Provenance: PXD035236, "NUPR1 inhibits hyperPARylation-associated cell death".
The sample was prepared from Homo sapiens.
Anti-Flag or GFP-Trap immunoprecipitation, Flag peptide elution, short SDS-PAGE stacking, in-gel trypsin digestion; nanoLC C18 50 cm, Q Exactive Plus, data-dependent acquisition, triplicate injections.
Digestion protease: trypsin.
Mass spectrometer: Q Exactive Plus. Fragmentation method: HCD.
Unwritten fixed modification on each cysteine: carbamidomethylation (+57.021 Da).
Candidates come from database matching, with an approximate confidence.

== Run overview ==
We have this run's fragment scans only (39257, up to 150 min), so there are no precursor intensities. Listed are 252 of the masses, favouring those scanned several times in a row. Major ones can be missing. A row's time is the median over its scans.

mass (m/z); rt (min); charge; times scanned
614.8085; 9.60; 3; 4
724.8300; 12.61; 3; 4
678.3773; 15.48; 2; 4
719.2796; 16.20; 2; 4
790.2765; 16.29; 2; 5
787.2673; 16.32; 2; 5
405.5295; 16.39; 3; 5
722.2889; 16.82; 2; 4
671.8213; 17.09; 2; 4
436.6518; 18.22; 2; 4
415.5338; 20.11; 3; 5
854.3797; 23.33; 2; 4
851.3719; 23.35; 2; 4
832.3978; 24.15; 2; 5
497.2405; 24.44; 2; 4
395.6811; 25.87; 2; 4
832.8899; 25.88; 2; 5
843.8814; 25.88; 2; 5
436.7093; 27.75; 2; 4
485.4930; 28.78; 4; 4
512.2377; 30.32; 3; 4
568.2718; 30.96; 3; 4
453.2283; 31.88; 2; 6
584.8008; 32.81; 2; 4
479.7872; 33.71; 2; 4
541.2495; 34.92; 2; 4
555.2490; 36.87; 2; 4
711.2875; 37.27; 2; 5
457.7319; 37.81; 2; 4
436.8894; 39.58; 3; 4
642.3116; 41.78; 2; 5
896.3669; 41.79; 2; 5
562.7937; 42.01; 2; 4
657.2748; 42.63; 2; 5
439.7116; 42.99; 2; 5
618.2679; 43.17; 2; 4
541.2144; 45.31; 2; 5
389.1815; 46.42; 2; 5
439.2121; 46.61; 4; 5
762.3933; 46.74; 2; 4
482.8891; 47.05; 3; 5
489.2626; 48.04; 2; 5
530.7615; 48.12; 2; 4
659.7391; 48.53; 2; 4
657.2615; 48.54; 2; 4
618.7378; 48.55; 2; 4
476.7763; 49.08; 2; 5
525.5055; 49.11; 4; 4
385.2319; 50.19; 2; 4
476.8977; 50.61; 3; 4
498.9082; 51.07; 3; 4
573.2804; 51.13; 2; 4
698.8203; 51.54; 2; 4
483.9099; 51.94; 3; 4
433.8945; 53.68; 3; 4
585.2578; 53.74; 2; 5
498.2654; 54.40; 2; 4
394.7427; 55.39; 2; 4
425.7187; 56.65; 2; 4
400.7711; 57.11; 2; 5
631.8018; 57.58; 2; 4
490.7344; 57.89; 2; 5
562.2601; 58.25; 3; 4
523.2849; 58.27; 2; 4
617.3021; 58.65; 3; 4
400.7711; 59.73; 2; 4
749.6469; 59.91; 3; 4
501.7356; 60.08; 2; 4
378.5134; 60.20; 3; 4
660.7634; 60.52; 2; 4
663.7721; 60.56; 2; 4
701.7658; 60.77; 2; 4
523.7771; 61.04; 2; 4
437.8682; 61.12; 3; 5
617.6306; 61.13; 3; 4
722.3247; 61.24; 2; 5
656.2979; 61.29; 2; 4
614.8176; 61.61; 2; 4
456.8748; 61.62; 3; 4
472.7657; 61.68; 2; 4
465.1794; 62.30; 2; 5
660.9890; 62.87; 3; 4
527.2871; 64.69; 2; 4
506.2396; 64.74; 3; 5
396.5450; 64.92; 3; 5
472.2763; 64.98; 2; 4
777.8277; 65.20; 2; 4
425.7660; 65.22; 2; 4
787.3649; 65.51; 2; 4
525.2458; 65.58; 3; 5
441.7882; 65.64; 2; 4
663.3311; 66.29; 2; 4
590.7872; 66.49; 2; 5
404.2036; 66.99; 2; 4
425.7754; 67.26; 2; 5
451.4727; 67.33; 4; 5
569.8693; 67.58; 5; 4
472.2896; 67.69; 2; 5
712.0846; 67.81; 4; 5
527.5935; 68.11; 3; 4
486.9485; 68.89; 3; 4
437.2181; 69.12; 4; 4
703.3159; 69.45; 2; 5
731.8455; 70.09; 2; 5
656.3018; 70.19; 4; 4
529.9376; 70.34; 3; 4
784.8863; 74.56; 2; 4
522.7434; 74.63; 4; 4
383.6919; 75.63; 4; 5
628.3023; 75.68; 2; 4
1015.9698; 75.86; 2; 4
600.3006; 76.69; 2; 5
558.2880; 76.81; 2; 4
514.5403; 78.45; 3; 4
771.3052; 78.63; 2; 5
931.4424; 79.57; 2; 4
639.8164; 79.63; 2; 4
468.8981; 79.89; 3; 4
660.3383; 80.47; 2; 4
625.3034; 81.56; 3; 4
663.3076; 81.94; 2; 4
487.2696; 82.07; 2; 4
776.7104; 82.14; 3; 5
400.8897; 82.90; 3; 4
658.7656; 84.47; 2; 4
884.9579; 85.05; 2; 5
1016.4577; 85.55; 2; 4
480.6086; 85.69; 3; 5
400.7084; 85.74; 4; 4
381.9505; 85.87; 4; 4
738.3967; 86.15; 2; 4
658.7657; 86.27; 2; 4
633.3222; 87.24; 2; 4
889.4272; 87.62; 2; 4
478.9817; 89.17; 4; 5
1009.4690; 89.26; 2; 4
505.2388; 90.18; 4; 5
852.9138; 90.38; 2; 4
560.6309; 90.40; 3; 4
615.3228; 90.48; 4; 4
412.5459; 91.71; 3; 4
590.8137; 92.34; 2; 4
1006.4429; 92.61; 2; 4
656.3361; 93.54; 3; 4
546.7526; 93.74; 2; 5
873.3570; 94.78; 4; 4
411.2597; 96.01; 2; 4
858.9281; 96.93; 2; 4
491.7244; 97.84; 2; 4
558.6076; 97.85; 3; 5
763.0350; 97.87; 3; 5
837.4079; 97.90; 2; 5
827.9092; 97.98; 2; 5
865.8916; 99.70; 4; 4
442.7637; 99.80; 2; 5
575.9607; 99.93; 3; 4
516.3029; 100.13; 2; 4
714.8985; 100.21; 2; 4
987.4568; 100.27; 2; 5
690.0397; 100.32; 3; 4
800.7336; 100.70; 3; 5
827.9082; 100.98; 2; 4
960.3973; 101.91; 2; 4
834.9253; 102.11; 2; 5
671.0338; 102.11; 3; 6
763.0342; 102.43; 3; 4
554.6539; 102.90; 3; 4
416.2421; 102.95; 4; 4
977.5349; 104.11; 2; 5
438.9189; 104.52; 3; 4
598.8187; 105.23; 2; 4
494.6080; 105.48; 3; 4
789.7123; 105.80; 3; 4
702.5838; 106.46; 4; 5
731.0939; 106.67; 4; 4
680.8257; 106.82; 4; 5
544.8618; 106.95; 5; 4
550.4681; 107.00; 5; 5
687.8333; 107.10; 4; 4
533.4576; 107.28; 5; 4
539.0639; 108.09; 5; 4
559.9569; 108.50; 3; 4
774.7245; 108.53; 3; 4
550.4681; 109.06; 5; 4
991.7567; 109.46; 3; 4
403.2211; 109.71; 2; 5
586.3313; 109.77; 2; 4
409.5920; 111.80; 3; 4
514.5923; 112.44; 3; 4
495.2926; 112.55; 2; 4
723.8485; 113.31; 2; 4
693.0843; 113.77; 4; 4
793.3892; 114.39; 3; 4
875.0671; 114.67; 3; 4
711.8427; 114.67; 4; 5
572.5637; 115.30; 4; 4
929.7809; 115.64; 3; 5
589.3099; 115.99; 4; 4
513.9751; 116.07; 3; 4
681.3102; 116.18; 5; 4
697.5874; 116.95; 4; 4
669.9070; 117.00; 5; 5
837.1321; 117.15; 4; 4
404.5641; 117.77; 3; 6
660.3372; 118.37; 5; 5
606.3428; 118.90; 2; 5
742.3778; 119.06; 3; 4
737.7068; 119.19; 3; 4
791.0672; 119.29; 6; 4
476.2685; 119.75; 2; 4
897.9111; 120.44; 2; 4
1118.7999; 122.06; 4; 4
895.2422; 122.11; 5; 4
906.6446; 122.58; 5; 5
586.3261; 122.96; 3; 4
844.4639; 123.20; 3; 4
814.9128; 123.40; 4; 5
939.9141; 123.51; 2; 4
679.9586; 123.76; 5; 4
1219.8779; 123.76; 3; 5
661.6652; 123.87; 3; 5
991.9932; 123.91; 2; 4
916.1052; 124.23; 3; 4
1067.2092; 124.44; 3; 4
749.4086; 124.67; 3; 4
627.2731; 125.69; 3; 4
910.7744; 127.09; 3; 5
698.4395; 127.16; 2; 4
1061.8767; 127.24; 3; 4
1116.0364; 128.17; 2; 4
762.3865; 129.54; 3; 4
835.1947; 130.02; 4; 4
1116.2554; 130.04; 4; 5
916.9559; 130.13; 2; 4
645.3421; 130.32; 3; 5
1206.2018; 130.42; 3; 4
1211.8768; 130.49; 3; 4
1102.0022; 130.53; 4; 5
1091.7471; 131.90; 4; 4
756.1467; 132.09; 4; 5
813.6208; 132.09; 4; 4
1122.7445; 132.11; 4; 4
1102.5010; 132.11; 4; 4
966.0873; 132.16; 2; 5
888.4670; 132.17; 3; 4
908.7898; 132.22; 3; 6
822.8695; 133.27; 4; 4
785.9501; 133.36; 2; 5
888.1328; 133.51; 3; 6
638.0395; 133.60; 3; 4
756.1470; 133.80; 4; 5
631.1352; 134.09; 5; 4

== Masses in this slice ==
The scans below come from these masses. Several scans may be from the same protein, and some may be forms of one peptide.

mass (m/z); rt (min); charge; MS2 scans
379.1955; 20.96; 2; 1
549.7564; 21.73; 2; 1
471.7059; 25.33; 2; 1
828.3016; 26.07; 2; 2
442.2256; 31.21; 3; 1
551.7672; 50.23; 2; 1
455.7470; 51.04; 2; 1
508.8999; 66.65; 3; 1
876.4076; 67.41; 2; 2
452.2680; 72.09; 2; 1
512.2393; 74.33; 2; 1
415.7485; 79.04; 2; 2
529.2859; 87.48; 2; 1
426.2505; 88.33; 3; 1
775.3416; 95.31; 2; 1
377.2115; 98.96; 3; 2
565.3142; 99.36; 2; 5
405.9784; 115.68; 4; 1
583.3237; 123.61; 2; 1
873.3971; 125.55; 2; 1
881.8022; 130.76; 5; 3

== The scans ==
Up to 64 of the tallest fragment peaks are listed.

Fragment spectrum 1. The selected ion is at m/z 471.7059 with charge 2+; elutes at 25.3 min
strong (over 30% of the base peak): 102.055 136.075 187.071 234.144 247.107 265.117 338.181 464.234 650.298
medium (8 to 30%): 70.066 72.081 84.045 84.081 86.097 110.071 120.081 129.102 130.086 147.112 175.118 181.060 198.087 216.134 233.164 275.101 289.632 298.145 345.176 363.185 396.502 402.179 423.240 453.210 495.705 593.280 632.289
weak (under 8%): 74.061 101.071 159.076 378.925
Ion assignments:
imm(T): 74.061
imm(E-H2O): 84.045
imm(K-NH3): 84.081
a1+: 102.055
y1-H2O+: 129.102
y1-NH3+: 130.086
imm(Y): 136.075
y1+: 147.112
int(GE-CO): 159.076
int(GE): 187.071
y2-H2O+: 216.134
y2+: 234.144
a2+: 265.117
b2-H2O+: 275.101
y3-H2O+: 345.176
y3+: 363.185
y4+: 464.234
y5+: 593.280
y6-H2O+: 632.289
y6+: 650.298
Potential peptides:
1) EYGETESK [99%]
From: Supervillin (SVIL, O95425)

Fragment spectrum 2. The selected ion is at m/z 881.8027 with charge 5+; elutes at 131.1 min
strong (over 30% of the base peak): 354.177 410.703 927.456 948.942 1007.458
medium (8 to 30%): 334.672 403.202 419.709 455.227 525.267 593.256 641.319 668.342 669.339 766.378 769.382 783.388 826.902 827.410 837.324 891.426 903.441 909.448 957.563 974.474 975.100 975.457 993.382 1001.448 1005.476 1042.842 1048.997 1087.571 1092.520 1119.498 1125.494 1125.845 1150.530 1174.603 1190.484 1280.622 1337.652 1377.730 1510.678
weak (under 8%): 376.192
Ion assignments: none made
Potential peptides: not identified

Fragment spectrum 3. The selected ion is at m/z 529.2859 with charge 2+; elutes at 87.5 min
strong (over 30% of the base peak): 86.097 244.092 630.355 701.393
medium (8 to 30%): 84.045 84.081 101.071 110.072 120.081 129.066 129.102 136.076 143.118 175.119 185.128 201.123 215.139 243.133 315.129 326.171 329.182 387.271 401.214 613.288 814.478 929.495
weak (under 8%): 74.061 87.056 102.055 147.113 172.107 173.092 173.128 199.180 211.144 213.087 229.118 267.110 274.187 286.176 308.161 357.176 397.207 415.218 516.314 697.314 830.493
Ion assignments:
imm(E-H2O): 84.045
imm(L/I): 86.097
imm(N): 87.056
a2+: 101.071
imm(E): 102.055
b2+: 129.066
y1+: 175.119
int(LA): 185.128
int(DL-CO): 201.123
int(EL-CO): 215.139
int(DL): 229.118
int(EL): 243.133
b3+: 244.092
y2+: 274.187
int(ANE): 315.129
a4+: 329.182
b4+: 357.176
y3+: 387.271
y4+: 516.314
y5+: 630.355
y6+: 701.393
y7+: 814.478
y8+: 929.495
Potential peptides:
1) AGDLANELVR [99%]
From: Tensin-3 (TNS3, Q68CZ2)

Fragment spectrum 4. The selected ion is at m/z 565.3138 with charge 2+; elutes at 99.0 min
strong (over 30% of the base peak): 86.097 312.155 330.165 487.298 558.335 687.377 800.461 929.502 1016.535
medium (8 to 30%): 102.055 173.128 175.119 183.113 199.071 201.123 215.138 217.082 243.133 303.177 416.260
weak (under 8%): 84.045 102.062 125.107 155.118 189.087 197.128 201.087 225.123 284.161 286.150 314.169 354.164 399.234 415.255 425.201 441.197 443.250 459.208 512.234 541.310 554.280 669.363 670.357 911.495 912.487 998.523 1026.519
Ion assignments:
imm(E-H2O): 84.045
imm(L/I): 86.097
imm(E): 102.055
a2+: 173.128
y1+: 175.119
b2-H2O+: 183.113
int(SE-CO): 189.087
int(SE-H2O): 199.071
int(EA): 201.087
b2+: 201.123
int(EL-CO): 215.138
int(SE): 217.082
int(EL-H2O): 225.123
int(EL): 243.133
y2-NH3+: 286.150
y2+: 303.177
b3-H2O+: 312.155
int(LEA): 314.169
b3+: 330.165
y3-NH3+: 399.234
a4+: 415.255
y3+: 416.260
b4+: 443.250
int(SELE): 459.208
y4+: 487.298
y5-NH3+: 541.310
b5-H2O+: 554.280
y5+: 558.335
y6-H2O+: 669.363
y6-NH3+: 670.357
y6+: 687.377
y7+: 800.461
y8-H2O+: 911.495
y8+: 929.502
y9-H2O+: 998.523
y9+: 1016.535
Potential peptides:
1) LSELEAALQR [99%]
From: Keratin, type II cytoskeletal 8 (KRT8, P05787) (or a close relative)

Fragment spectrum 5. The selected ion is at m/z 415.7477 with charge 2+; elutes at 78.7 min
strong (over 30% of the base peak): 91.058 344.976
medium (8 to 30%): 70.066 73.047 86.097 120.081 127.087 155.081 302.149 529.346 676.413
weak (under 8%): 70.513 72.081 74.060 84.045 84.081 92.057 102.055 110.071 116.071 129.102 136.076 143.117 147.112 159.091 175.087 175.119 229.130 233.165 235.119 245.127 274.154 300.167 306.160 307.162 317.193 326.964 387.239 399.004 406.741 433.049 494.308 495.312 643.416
Ion assignments:
imm(P): 70.066
imm(V): 72.081
imm(L/I): 86.097
imm(F): 120.081
a2+: 127.087
b2+: 155.081
y1+: 175.119
y2-NH3+: 229.130
a3+: 274.154
y3-NH3+: 300.167
b3+: 302.149
y3+: 317.193
y7++: 387.239
parent-H2O++: 406.741
y5+: 529.346
y6+: 676.413
Potential peptides:
1) GPFIVAAR [98%]
From: Uncharacterized protein KIAA1671 (KIAA1671, Q9BY89)

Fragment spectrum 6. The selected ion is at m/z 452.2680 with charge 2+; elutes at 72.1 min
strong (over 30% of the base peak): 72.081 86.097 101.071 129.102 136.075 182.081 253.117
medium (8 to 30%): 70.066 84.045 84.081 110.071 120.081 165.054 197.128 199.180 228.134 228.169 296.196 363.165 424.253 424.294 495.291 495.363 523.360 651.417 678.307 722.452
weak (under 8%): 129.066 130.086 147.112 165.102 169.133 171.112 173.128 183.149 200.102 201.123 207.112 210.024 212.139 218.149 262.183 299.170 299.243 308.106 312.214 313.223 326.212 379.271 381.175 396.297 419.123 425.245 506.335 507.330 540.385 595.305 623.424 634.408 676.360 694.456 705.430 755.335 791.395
Ion assignments:
imm(P): 70.066
imm(V): 72.081
imm(Q-NH3): 84.045
imm(K-NH3): 84.081
imm(Q): 101.071
imm(Y): 136.075
y1+: 182.081
b2+: 228.169
y2+: 253.117
b5++: 262.183
int(VPV): 296.196
int(VQA): 299.170
b6++: 326.212
y3-H2O+: 363.165
y3+: 381.175
a4+: 396.297
int(PVVQ): 424.253
b4+: 424.294
int(PVVQA): 495.291
a5+: 495.363
b5-NH3+: 506.335
b5+: 523.360
a6+: 623.424
b6+: 651.417
y6+: 676.360
a7+: 694.456
b7-NH3+: 705.430
b7+: 722.452
Potential peptides:
1) KVPVVQAY [95%]
From: 5'-nucleotidase (NT5E, P21589)

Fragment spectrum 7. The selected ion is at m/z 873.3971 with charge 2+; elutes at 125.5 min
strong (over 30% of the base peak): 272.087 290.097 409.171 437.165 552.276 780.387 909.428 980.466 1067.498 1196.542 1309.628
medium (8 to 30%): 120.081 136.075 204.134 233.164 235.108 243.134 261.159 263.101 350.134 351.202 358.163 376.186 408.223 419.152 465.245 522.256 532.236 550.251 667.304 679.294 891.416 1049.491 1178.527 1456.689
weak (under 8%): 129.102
Ion assignments:
imm(F): 120.081
y1-H2O+: 129.102
y2+: 204.134
int(FL-CO): 233.164
int(DF-CO): 235.108
int(LE): 243.134
int(FL): 261.159
int(DF): 263.101
b3-H2O+: 272.087
b3+: 290.097
int(SDF): 350.134
y3+: 351.202
int(ELD): 358.163
int(DFL): 376.186
y4+: 408.223
a4+: 409.171
b4-H2O+: 419.152
b4+: 437.165
y5+: 465.245
a5+: 522.256
b5-H2O+: 532.236
b5+: 550.251
y6+: 552.276
y7+: 667.304
b6+: 679.294
y8+: 780.387
y9-H2O+: 891.416
y9+: 909.428
y10+: 980.466
y11-H2O+: 1049.491
y11+: 1067.498
y12-H2O+: 1178.527
y12+: 1196.542
y13+: 1309.628
y14+: 1456.689
Potential peptides:
1) SSDFLESAELDSGGFGK [99%]
From: Receptor-interacting serine/threonine-protein kinase 1 (RIPK1, Q13546)

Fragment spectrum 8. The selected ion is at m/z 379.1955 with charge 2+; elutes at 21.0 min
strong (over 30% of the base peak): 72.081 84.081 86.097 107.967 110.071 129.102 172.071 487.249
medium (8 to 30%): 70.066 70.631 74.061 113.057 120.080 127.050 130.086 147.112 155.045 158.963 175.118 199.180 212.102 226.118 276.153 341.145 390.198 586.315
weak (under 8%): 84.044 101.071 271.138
Ion assignments:
imm(P): 70.066
imm(V): 72.081
imm(E-H2O): 84.044
imm(K-NH3): 84.081
y1-H2O+: 129.102
y1-NH3+: 130.086
y1+: 147.112
b2-NH3+: 155.045
b2+: 172.071
int(PN): 212.102
b3+: 271.138
y2+: 276.153
int(PNE): 341.145
y3+: 390.198
y4+: 487.249
y5+: 586.315
Potential peptides:
1) GNVPNEK [99%]
From: Protein ITPRID2 (ITPRID2, P28290)

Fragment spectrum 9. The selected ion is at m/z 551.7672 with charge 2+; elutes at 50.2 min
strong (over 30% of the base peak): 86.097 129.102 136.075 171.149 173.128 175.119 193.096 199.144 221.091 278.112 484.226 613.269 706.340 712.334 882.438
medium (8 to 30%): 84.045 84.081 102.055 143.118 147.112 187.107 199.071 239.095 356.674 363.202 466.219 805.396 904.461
Ion assignments:
imm(E-H2O): 84.045
imm(L/I): 86.097
imm(E): 102.055
imm(Y): 136.075
y1+: 175.119
a2+: 193.096
b2+: 221.091
b3+: 278.112
y6++: 356.674
y4-H2O+: 466.219
y4+: 484.226
y5+: 613.269
y6+: 712.334
y8+: 882.438
Potential peptides:
1) GYGLVEGHDR [99%]
From: Supervillin (SVIL, O95425)

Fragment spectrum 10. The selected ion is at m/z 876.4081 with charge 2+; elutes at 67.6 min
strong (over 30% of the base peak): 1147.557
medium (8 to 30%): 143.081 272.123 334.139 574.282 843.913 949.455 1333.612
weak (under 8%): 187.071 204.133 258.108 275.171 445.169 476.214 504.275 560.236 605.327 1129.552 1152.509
Ion assignments:
b2+: 143.081
int(GE): 187.071
y2+: 204.133
int(EQ): 258.108
b3+: 272.123
y3+: 275.171
int(EFG): 334.139
b5+: 476.214
y6+: 504.275
y12++: 574.282
y7+: 605.327
y10+: 949.455
y12-H2O+: 1129.552
y12+: 1147.557
y14+: 1333.612
Potential peptides:
1) AAEFGEPTSEQTGTAAGK [99%]
From: Supervillin (SVIL, O95425)

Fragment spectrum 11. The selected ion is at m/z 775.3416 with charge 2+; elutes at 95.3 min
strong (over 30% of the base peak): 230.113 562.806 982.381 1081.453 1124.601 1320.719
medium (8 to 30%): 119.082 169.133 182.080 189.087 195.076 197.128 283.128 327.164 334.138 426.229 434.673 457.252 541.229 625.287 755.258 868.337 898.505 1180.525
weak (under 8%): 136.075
Ion assignments:
imm(Y): 136.075
y1+: 182.080
y2+: 283.128
b8++: 434.673
b10++: 541.229
b7+: 755.258
b8+: 868.337
b9+: 982.381
b10+: 1081.453
b11+: 1180.525
Potential peptides:
1) HDSGDQDINVVSTY [99%]
From: 5'-nucleotidase (NT5E, P21589)

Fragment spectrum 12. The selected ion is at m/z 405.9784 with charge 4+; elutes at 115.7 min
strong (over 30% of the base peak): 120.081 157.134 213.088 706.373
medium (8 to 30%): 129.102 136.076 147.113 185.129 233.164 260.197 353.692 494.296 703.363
Ion assignments:
imm(F): 120.081
y1-H2O+: 129.102
y1+: 147.113
a2+: 157.134
b2+: 185.129
int(PD): 213.088
y2+: 260.197
y6++: 353.692
y4+: 494.296
b6+: 703.363
y6+: 706.373
Potential peptides:
1) ALFPHHVIPDSFLK [90%]
From: Cap-specific mRNA (nucleoside-2'-O-)-methyltransferase 2 (CMTR2, Q8IYT2)

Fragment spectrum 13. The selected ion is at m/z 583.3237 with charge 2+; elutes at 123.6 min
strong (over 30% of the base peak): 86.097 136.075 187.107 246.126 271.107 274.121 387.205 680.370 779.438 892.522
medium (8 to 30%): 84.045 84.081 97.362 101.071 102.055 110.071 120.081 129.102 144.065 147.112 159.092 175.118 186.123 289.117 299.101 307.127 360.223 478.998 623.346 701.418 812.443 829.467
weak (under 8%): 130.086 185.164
Ion assignments:
imm(L/I): 86.097
imm(F): 120.081
y1+: 175.118
a2+: 246.126
b2+: 274.121
b3+: 387.205
y5+: 623.346
y6+: 680.370
y7+: 779.438
y8+: 892.522
Potential peptides:
1) CLLVGFSTLR [99%]
From: Cap-specific mRNA (nucleoside-2'-O-)-methyltransferase 2 (CMTR2, Q8IYT2)

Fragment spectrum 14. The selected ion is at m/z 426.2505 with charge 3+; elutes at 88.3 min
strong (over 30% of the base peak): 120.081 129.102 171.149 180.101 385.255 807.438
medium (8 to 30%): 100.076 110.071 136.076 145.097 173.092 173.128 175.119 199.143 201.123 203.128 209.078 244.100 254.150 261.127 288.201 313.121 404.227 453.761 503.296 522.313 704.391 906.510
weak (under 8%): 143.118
Ion assignments:
imm(H): 110.071
a2+: 145.097
b2+: 173.092
y1+: 175.119
b3-H2O+: 254.150
y2+: 288.201
y3+: 385.255
y7++: 404.227
y8++: 453.761
y9++: 503.296
y4+: 522.313
y8+: 906.510
Potential peptides:
1) ATVVVGDLHPLR [99%]
From: Ribosome biogenesis protein SLX9 homolog (SLX9, Q9NSI2)

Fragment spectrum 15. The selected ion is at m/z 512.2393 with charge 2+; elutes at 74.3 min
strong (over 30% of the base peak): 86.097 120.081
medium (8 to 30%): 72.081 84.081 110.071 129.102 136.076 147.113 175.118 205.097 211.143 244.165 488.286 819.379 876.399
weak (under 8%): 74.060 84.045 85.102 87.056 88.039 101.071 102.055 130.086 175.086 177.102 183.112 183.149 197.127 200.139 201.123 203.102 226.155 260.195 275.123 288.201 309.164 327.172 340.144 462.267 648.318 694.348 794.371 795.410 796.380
Ion assignments:
imm(K-NH3): 84.081
imm(N): 87.056
imm(F): 120.081
y1-H2O+: 129.102
y1-NH3+: 130.086
y1+: 147.113
a2+: 177.102
b2+: 205.097
y2-H2O+: 226.155
y2+: 244.165
y4+: 488.286
y5+: 648.318
y7+: 819.379
y8+: 876.399
Potential peptides:
1) FGGNCPFPK [99%]
From: Uncharacterized protein KIAA1671 (KIAA1671, Q9BY89)

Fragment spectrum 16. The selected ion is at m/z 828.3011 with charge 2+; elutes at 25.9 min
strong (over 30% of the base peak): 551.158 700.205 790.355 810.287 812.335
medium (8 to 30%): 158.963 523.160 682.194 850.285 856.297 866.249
Ion assignments: none made
Potential peptides: unidentified

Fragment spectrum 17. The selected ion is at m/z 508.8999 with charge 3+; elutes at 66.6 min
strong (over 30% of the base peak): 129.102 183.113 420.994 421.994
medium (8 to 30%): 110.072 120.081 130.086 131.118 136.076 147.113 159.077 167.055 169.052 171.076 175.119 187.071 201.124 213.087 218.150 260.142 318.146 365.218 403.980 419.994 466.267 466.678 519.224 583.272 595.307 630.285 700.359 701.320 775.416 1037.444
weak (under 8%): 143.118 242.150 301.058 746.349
Ion assignments:
imm(F): 120.081
y1-H2O+: 129.102
y1-NH3+: 130.086
y1+: 147.113
y3++: 183.113
a2+: 201.124
y2+: 218.150
y3+: 365.218
y4+: 466.267
y9++: 519.224
y10++: 583.272
y5+: 595.307
y9+: 1037.444
Potential peptides:
1) EVMKPDDDETFAK [99%]
From: Supervillin (SVIL, O95425)

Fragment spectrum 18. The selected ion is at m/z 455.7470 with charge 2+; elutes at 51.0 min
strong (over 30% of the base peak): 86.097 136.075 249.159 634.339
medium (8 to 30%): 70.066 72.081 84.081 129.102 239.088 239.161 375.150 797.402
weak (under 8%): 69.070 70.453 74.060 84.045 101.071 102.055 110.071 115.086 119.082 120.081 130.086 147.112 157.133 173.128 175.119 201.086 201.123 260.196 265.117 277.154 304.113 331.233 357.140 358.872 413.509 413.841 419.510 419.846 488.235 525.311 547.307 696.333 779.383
Ion assignments:
imm(E-H2O): 84.045
imm(K-NH3): 84.081
imm(L/I): 86.097
imm(E): 102.055
y1-H2O+: 129.102
y1-NH3+: 130.086
imm(Y): 136.075
y1+: 147.112
int(EA): 201.086
a2+: 249.159
y2+: 260.196
b2+: 277.154
int(SSE): 304.113
y3+: 331.233
int(SSEA): 375.150
y5+: 547.307
y6+: 634.339
y7-H2O+: 779.383
y7+: 797.402
Potential peptides:
1) IYSSEAIK [99%]
From: Unconventional myosin-VI (MYO6, Q9UM54)

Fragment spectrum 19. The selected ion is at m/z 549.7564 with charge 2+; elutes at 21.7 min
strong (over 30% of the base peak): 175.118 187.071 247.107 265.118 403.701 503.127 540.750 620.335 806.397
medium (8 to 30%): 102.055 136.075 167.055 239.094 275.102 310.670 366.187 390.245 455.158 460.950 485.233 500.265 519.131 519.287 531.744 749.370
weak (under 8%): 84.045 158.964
Compared with scan 1, the neutral mass is about 156.10 Da heavier. Shifted by that mass: scan 1's y2+ to 390.245 (y3+ here), y3+ to 519.287 (y4+ here), y4+ to 620.335 (y5+ here), y5+ to 749.370 (y6+ here), y6+ to 806.397 (y7+ here).
Ion assignments:
imm(E-H2O): 84.045
a1+: 102.055
imm(Y): 136.075
y1+: 175.118
int(GE): 187.071
a2+: 265.118
b2-H2O+: 275.102
y5++: 310.670
y6-H2O++: 366.187
y3+: 390.245
y7++: 403.701
y8++: 485.233
y4+: 519.287
parent-H2O++: 540.750
y5+: 620.335
y6+: 749.370
y7+: 806.397
Potential peptides:
1) EYGETESKR [99%]
From: Supervillin (SVIL, O95425)

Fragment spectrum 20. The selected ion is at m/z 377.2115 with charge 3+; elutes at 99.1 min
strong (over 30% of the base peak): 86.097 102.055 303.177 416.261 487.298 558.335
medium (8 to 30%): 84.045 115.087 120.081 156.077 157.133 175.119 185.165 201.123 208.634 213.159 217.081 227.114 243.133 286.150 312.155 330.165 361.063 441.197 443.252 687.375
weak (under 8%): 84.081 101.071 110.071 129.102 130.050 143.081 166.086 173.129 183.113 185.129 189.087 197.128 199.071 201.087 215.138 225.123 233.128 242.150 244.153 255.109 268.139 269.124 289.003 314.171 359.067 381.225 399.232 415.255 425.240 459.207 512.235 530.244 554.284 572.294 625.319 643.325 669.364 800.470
Same neutral mass as scan 4, at another charge and at about the same time. Shared peaks include scan 4's b3+, b4+, y1+, y2+, y3+, y4+, y5+ and y6+.
Ion assignments:
imm(E-H2O): 84.045
imm(L/I): 86.097
imm(Q): 101.071
imm(E): 102.055
int(AA-CO): 115.087
int(AA): 143.081
int(AL-CO): 157.133
a2+: 173.129
y1+: 175.119
b2-H2O+: 183.113
int(AL): 185.129
int(SE-CO): 189.087
int(SE-H2O): 199.071
int(EA): 201.087
b2+: 201.123
y3++: 208.634
int(EL-CO): 215.138
int(SE): 217.081
int(EL-H2O): 225.123
int(LQ): 242.150
int(EL): 243.133
y4++: 244.153
y2-NH3+: 286.150
y2+: 303.177
b3-H2O+: 312.155
int(LEA): 314.171
b3+: 330.165
y3-NH3+: 399.232
a4+: 415.255
y3+: 416.261
b4-H2O+: 425.240
b4+: 443.252
int(SELE): 459.207
y4+: 487.298
b5-H2O+: 554.284
y5+: 558.335
b5+: 572.294
b6-H2O+: 625.319
b6+: 643.325
y6-H2O+: 669.364
y6+: 687.375
Potential peptides:
1) LSELEAALQR [99%]
From: Keratin, type II cytoskeletal 8 (KRT8, P05787) (or a close relative)

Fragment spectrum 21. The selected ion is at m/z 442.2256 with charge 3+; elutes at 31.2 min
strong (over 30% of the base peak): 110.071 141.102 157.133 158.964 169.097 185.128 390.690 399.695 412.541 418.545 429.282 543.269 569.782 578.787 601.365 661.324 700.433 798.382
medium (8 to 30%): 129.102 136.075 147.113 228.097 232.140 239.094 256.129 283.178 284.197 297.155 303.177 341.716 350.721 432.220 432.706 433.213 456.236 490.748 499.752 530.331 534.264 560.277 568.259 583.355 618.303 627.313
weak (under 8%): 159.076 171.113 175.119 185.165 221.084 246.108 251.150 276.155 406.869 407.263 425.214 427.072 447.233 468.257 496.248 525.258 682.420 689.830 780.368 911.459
Ion assignments:
imm(H): 110.071
a2+: 141.102
int(AS): 159.076
b2+: 169.097
y1+: 175.119
int(ASS-H2O): 228.097
y2+: 232.140
int(ASS): 246.108
int(LH): 251.150
int(PAS): 256.129
y3+: 303.177
y7-H2O++: 390.690
y7++: 399.695
y12+++: 418.545
int(SSLH): 425.214
y4+: 432.220
y8++: 456.236
y9-H2O++: 490.748
y9++: 499.752
y10-H2O++: 534.264
y10++: 543.269
y5+: 560.277
y11-H2O++: 569.782
y11++: 578.787
y12-H2O++: 618.303
y12++: 627.313
y6+: 661.324
y7-H2O+: 780.368
y7+: 798.382
y8+: 911.459
Potential peptides:
1) APASSLHTQEAGR [99%]
From: Supervillin (SVIL, O95425)

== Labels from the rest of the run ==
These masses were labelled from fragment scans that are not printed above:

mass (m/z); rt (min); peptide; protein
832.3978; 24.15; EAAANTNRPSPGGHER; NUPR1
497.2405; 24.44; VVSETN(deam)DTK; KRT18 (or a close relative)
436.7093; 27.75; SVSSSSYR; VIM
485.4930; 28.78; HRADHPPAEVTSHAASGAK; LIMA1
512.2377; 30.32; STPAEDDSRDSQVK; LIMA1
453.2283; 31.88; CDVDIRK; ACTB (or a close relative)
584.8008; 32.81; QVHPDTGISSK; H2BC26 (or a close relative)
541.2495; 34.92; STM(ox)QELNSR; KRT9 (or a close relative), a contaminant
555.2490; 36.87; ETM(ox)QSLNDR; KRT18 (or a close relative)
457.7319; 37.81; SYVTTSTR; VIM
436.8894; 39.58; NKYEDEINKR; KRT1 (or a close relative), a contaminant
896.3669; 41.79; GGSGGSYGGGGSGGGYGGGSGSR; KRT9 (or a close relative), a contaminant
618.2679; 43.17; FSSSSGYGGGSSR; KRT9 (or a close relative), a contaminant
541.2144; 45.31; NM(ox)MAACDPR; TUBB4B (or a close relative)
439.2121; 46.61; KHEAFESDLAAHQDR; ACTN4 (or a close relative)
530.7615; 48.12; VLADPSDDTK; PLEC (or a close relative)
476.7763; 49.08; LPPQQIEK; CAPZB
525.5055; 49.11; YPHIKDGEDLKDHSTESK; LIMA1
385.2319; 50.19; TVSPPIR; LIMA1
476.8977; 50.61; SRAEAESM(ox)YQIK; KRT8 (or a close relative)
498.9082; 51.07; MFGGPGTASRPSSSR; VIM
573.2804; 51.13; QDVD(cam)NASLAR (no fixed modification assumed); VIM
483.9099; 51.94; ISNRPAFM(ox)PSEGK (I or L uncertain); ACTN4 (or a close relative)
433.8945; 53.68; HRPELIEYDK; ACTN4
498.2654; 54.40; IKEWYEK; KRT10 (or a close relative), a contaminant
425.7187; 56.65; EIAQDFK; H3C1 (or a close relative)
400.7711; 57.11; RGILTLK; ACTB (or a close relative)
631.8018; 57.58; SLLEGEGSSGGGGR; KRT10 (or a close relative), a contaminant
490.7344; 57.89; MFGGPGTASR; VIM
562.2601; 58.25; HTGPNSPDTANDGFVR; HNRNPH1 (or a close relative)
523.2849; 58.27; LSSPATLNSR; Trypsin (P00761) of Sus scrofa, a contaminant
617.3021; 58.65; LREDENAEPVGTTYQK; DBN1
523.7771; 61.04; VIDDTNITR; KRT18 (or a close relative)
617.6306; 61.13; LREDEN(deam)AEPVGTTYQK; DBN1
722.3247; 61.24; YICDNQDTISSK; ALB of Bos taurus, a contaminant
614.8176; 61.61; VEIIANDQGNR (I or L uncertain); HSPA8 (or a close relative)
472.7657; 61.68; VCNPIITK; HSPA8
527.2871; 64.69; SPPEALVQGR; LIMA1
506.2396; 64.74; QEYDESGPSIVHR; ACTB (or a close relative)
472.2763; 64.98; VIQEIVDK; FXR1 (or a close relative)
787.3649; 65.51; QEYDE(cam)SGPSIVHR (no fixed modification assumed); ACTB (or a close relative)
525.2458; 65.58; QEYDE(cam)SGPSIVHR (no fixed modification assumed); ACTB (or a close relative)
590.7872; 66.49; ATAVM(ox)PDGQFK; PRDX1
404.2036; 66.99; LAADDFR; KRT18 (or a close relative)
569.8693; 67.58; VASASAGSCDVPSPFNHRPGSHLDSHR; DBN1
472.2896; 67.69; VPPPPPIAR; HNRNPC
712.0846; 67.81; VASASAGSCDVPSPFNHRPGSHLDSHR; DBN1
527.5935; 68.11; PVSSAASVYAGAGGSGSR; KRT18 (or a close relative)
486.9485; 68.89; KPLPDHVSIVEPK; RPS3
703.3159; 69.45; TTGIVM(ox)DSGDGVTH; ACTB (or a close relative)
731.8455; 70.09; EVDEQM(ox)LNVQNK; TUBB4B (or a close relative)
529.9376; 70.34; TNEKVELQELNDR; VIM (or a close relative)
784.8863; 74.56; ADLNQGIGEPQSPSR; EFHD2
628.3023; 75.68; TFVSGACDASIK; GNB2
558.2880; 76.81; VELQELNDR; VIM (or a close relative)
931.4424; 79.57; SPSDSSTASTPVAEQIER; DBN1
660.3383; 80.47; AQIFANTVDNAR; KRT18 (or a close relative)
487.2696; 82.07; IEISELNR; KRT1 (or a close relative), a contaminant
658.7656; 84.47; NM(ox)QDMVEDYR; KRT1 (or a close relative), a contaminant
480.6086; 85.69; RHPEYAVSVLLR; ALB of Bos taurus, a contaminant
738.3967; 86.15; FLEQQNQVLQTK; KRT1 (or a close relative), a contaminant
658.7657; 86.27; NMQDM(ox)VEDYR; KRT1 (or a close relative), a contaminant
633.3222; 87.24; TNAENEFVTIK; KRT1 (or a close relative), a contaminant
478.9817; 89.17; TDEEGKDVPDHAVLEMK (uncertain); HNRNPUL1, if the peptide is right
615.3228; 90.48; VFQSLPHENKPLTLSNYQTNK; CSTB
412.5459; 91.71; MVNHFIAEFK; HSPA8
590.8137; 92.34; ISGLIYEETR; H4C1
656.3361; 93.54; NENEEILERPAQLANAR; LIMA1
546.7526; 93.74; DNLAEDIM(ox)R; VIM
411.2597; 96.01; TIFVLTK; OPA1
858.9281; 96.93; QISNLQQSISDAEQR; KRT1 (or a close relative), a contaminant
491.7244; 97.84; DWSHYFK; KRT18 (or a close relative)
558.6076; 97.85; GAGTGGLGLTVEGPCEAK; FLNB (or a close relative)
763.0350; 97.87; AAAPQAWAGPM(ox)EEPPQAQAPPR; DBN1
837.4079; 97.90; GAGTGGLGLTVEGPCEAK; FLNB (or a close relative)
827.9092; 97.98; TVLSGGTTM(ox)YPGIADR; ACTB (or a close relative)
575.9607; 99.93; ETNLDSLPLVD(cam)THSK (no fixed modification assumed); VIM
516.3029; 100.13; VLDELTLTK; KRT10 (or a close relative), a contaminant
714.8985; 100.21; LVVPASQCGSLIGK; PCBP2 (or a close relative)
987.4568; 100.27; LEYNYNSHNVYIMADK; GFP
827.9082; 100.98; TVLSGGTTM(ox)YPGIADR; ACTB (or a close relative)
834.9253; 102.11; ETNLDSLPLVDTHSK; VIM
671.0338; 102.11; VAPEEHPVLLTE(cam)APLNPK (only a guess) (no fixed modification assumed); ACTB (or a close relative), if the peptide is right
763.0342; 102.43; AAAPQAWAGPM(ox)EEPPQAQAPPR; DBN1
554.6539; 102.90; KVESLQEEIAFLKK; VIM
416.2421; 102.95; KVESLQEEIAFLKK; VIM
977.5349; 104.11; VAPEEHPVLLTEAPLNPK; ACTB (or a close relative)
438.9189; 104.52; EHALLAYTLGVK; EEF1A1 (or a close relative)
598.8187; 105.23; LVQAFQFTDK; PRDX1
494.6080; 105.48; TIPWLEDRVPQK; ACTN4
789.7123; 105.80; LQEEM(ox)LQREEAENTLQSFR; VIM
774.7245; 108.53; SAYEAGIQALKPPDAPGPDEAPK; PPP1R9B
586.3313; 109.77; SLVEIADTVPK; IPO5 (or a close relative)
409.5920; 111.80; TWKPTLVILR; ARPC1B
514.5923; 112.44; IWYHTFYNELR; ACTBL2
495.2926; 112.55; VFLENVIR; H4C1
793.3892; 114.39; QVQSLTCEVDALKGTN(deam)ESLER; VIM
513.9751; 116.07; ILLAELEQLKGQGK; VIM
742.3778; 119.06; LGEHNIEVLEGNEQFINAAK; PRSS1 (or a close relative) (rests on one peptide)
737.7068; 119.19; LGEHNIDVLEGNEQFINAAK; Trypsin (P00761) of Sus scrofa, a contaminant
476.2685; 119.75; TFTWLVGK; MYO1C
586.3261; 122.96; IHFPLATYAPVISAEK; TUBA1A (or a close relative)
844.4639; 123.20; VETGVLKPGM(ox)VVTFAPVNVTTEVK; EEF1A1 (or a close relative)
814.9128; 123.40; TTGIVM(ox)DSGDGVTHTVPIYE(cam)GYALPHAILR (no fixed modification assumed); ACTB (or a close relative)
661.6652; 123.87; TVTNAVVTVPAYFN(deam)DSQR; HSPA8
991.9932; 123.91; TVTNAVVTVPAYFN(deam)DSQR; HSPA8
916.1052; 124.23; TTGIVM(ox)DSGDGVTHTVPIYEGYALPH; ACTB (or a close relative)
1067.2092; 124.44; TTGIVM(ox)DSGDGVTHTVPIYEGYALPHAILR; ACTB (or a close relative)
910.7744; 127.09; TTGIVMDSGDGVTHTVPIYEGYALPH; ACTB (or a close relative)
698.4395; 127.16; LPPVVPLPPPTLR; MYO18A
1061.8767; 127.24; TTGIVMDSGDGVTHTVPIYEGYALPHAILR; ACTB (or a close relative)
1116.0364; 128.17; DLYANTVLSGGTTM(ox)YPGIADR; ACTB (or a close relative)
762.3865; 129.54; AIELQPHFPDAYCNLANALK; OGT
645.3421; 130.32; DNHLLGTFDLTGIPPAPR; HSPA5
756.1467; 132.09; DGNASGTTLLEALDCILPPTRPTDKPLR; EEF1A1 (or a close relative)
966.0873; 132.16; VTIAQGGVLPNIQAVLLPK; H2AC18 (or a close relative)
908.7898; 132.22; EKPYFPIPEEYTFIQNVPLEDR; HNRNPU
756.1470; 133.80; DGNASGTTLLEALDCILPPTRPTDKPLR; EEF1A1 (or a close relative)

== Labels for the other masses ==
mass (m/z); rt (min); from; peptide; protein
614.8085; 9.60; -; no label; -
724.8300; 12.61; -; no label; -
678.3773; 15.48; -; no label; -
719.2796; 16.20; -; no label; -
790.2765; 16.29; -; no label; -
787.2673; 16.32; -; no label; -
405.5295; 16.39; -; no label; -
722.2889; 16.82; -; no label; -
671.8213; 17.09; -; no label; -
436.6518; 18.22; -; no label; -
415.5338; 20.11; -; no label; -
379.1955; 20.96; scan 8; GNVPNEK; ITPRID2
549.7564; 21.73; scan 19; EYGETESKR; SVIL
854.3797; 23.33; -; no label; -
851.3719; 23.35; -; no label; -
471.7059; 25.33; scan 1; EYGETESK; SVIL
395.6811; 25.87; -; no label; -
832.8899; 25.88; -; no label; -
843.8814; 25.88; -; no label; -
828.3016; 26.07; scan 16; no label; -
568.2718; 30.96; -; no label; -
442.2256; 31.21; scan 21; APASSLHTQEAGR; SVIL
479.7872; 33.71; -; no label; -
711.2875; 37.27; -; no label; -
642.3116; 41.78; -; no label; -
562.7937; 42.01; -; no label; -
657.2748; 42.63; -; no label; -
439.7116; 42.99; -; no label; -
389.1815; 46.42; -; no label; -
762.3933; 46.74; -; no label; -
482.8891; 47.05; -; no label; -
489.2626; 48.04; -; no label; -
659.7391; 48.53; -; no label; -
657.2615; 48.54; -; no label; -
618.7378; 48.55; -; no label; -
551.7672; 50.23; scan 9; GYGLVEGHDR; SVIL
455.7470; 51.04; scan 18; IYSSEAIK; MYO6
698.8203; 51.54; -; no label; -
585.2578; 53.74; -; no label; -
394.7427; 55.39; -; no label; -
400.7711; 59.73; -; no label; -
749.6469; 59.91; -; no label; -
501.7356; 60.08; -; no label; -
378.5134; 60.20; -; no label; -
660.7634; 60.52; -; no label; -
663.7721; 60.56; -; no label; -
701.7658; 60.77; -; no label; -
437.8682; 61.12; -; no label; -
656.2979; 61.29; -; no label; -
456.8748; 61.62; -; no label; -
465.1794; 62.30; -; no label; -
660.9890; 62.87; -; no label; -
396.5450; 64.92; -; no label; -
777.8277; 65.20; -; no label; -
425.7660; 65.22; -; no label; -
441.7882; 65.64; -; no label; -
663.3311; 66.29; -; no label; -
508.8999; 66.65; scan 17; EVMKPDDDETFAK; SVIL
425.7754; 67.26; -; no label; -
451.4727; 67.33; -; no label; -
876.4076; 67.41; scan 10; AAEFGEPTSEQTGTAAGK; SVIL
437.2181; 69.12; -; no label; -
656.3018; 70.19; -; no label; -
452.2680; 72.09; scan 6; KVPVVQAY; NT5E
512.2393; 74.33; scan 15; FGGNCPFPK; KIAA1671
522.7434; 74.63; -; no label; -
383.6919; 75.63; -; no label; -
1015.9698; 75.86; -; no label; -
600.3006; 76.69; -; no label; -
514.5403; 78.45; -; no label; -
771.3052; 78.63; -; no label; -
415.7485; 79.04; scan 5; GPFIVAAR; KIAA1671
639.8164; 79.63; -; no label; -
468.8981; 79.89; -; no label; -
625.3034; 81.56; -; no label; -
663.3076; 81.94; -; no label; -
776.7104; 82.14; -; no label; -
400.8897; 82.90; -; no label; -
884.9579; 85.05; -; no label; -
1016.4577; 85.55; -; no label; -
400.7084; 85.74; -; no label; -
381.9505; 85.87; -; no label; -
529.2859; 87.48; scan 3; AGDLANELVR; TNS3
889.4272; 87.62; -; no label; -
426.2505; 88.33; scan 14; ATVVVGDLHPLR; SLX9
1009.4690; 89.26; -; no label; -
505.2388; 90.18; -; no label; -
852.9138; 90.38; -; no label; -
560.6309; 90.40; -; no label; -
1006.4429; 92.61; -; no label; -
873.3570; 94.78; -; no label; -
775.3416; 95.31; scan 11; HDSGDQDINVVSTY; NT5E
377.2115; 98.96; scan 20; LSELEAALQR; KRT8 (or a close relative)
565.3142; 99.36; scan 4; LSELEAALQR; KRT8 (or a close relative)
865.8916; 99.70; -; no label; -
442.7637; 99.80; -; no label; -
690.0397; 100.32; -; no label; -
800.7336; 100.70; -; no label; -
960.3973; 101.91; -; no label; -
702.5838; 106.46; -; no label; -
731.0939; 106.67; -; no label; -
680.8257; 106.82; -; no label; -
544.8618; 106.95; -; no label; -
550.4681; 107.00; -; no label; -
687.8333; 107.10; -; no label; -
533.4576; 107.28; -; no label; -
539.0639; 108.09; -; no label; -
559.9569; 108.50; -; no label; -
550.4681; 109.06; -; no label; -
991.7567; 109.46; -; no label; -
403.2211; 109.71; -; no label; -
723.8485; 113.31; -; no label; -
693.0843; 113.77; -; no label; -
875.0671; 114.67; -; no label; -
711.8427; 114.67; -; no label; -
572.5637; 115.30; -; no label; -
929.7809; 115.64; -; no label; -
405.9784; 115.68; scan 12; ALFPHHVIPDSFLK; CMTR2
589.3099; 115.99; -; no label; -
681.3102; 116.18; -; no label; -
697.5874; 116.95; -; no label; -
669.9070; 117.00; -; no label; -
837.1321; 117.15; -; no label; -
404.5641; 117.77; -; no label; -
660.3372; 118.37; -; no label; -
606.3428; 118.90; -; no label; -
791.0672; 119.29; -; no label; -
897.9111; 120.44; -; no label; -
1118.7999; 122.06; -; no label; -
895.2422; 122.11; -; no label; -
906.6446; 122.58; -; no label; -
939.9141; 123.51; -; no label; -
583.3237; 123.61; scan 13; CLLVGFSTLR; CMTR2
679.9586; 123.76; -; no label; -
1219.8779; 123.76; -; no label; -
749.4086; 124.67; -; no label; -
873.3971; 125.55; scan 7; SSDFLESAELDSGGFGK; RIPK1
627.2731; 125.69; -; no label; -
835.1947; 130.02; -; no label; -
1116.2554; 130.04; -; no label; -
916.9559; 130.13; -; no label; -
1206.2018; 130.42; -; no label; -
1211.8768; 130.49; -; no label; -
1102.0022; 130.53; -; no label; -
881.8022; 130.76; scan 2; no label; -
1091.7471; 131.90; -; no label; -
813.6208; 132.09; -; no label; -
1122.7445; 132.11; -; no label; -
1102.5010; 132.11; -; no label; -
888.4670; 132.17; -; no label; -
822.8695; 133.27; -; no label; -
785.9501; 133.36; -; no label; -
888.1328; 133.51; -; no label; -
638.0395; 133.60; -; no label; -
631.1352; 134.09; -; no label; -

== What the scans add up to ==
- Scans 1, 9, 10, 17, 19 and 21: 6 peptides of Supervillin (SVIL, O95425). These scans cover residues 946-954, 1055-1072, 1155-1167, 1298-1310 and 1735-1744 of its 2214 residues.
- Scans 5 and 15: 2 peptides of Uncharacterized protein KIAA1671 (KIAA1671, Q9BY89). These scans cover residues 813-821 and 911-918 of its 1806 residues.
- Scans 6 and 11: 2 peptides of 5'-nucleotidase (NT5E, P21589). These scans cover residues 274-281 and 518-531 of its 574 residues.
- Scans 12 and 13: 2 peptides of Cap-specific mRNA (nucleoside-2'-O-)-methyltransferase 2 (CMTR2, Q8IYT2). These scans cover residues 345-358 and 580-589 of its 770 residues.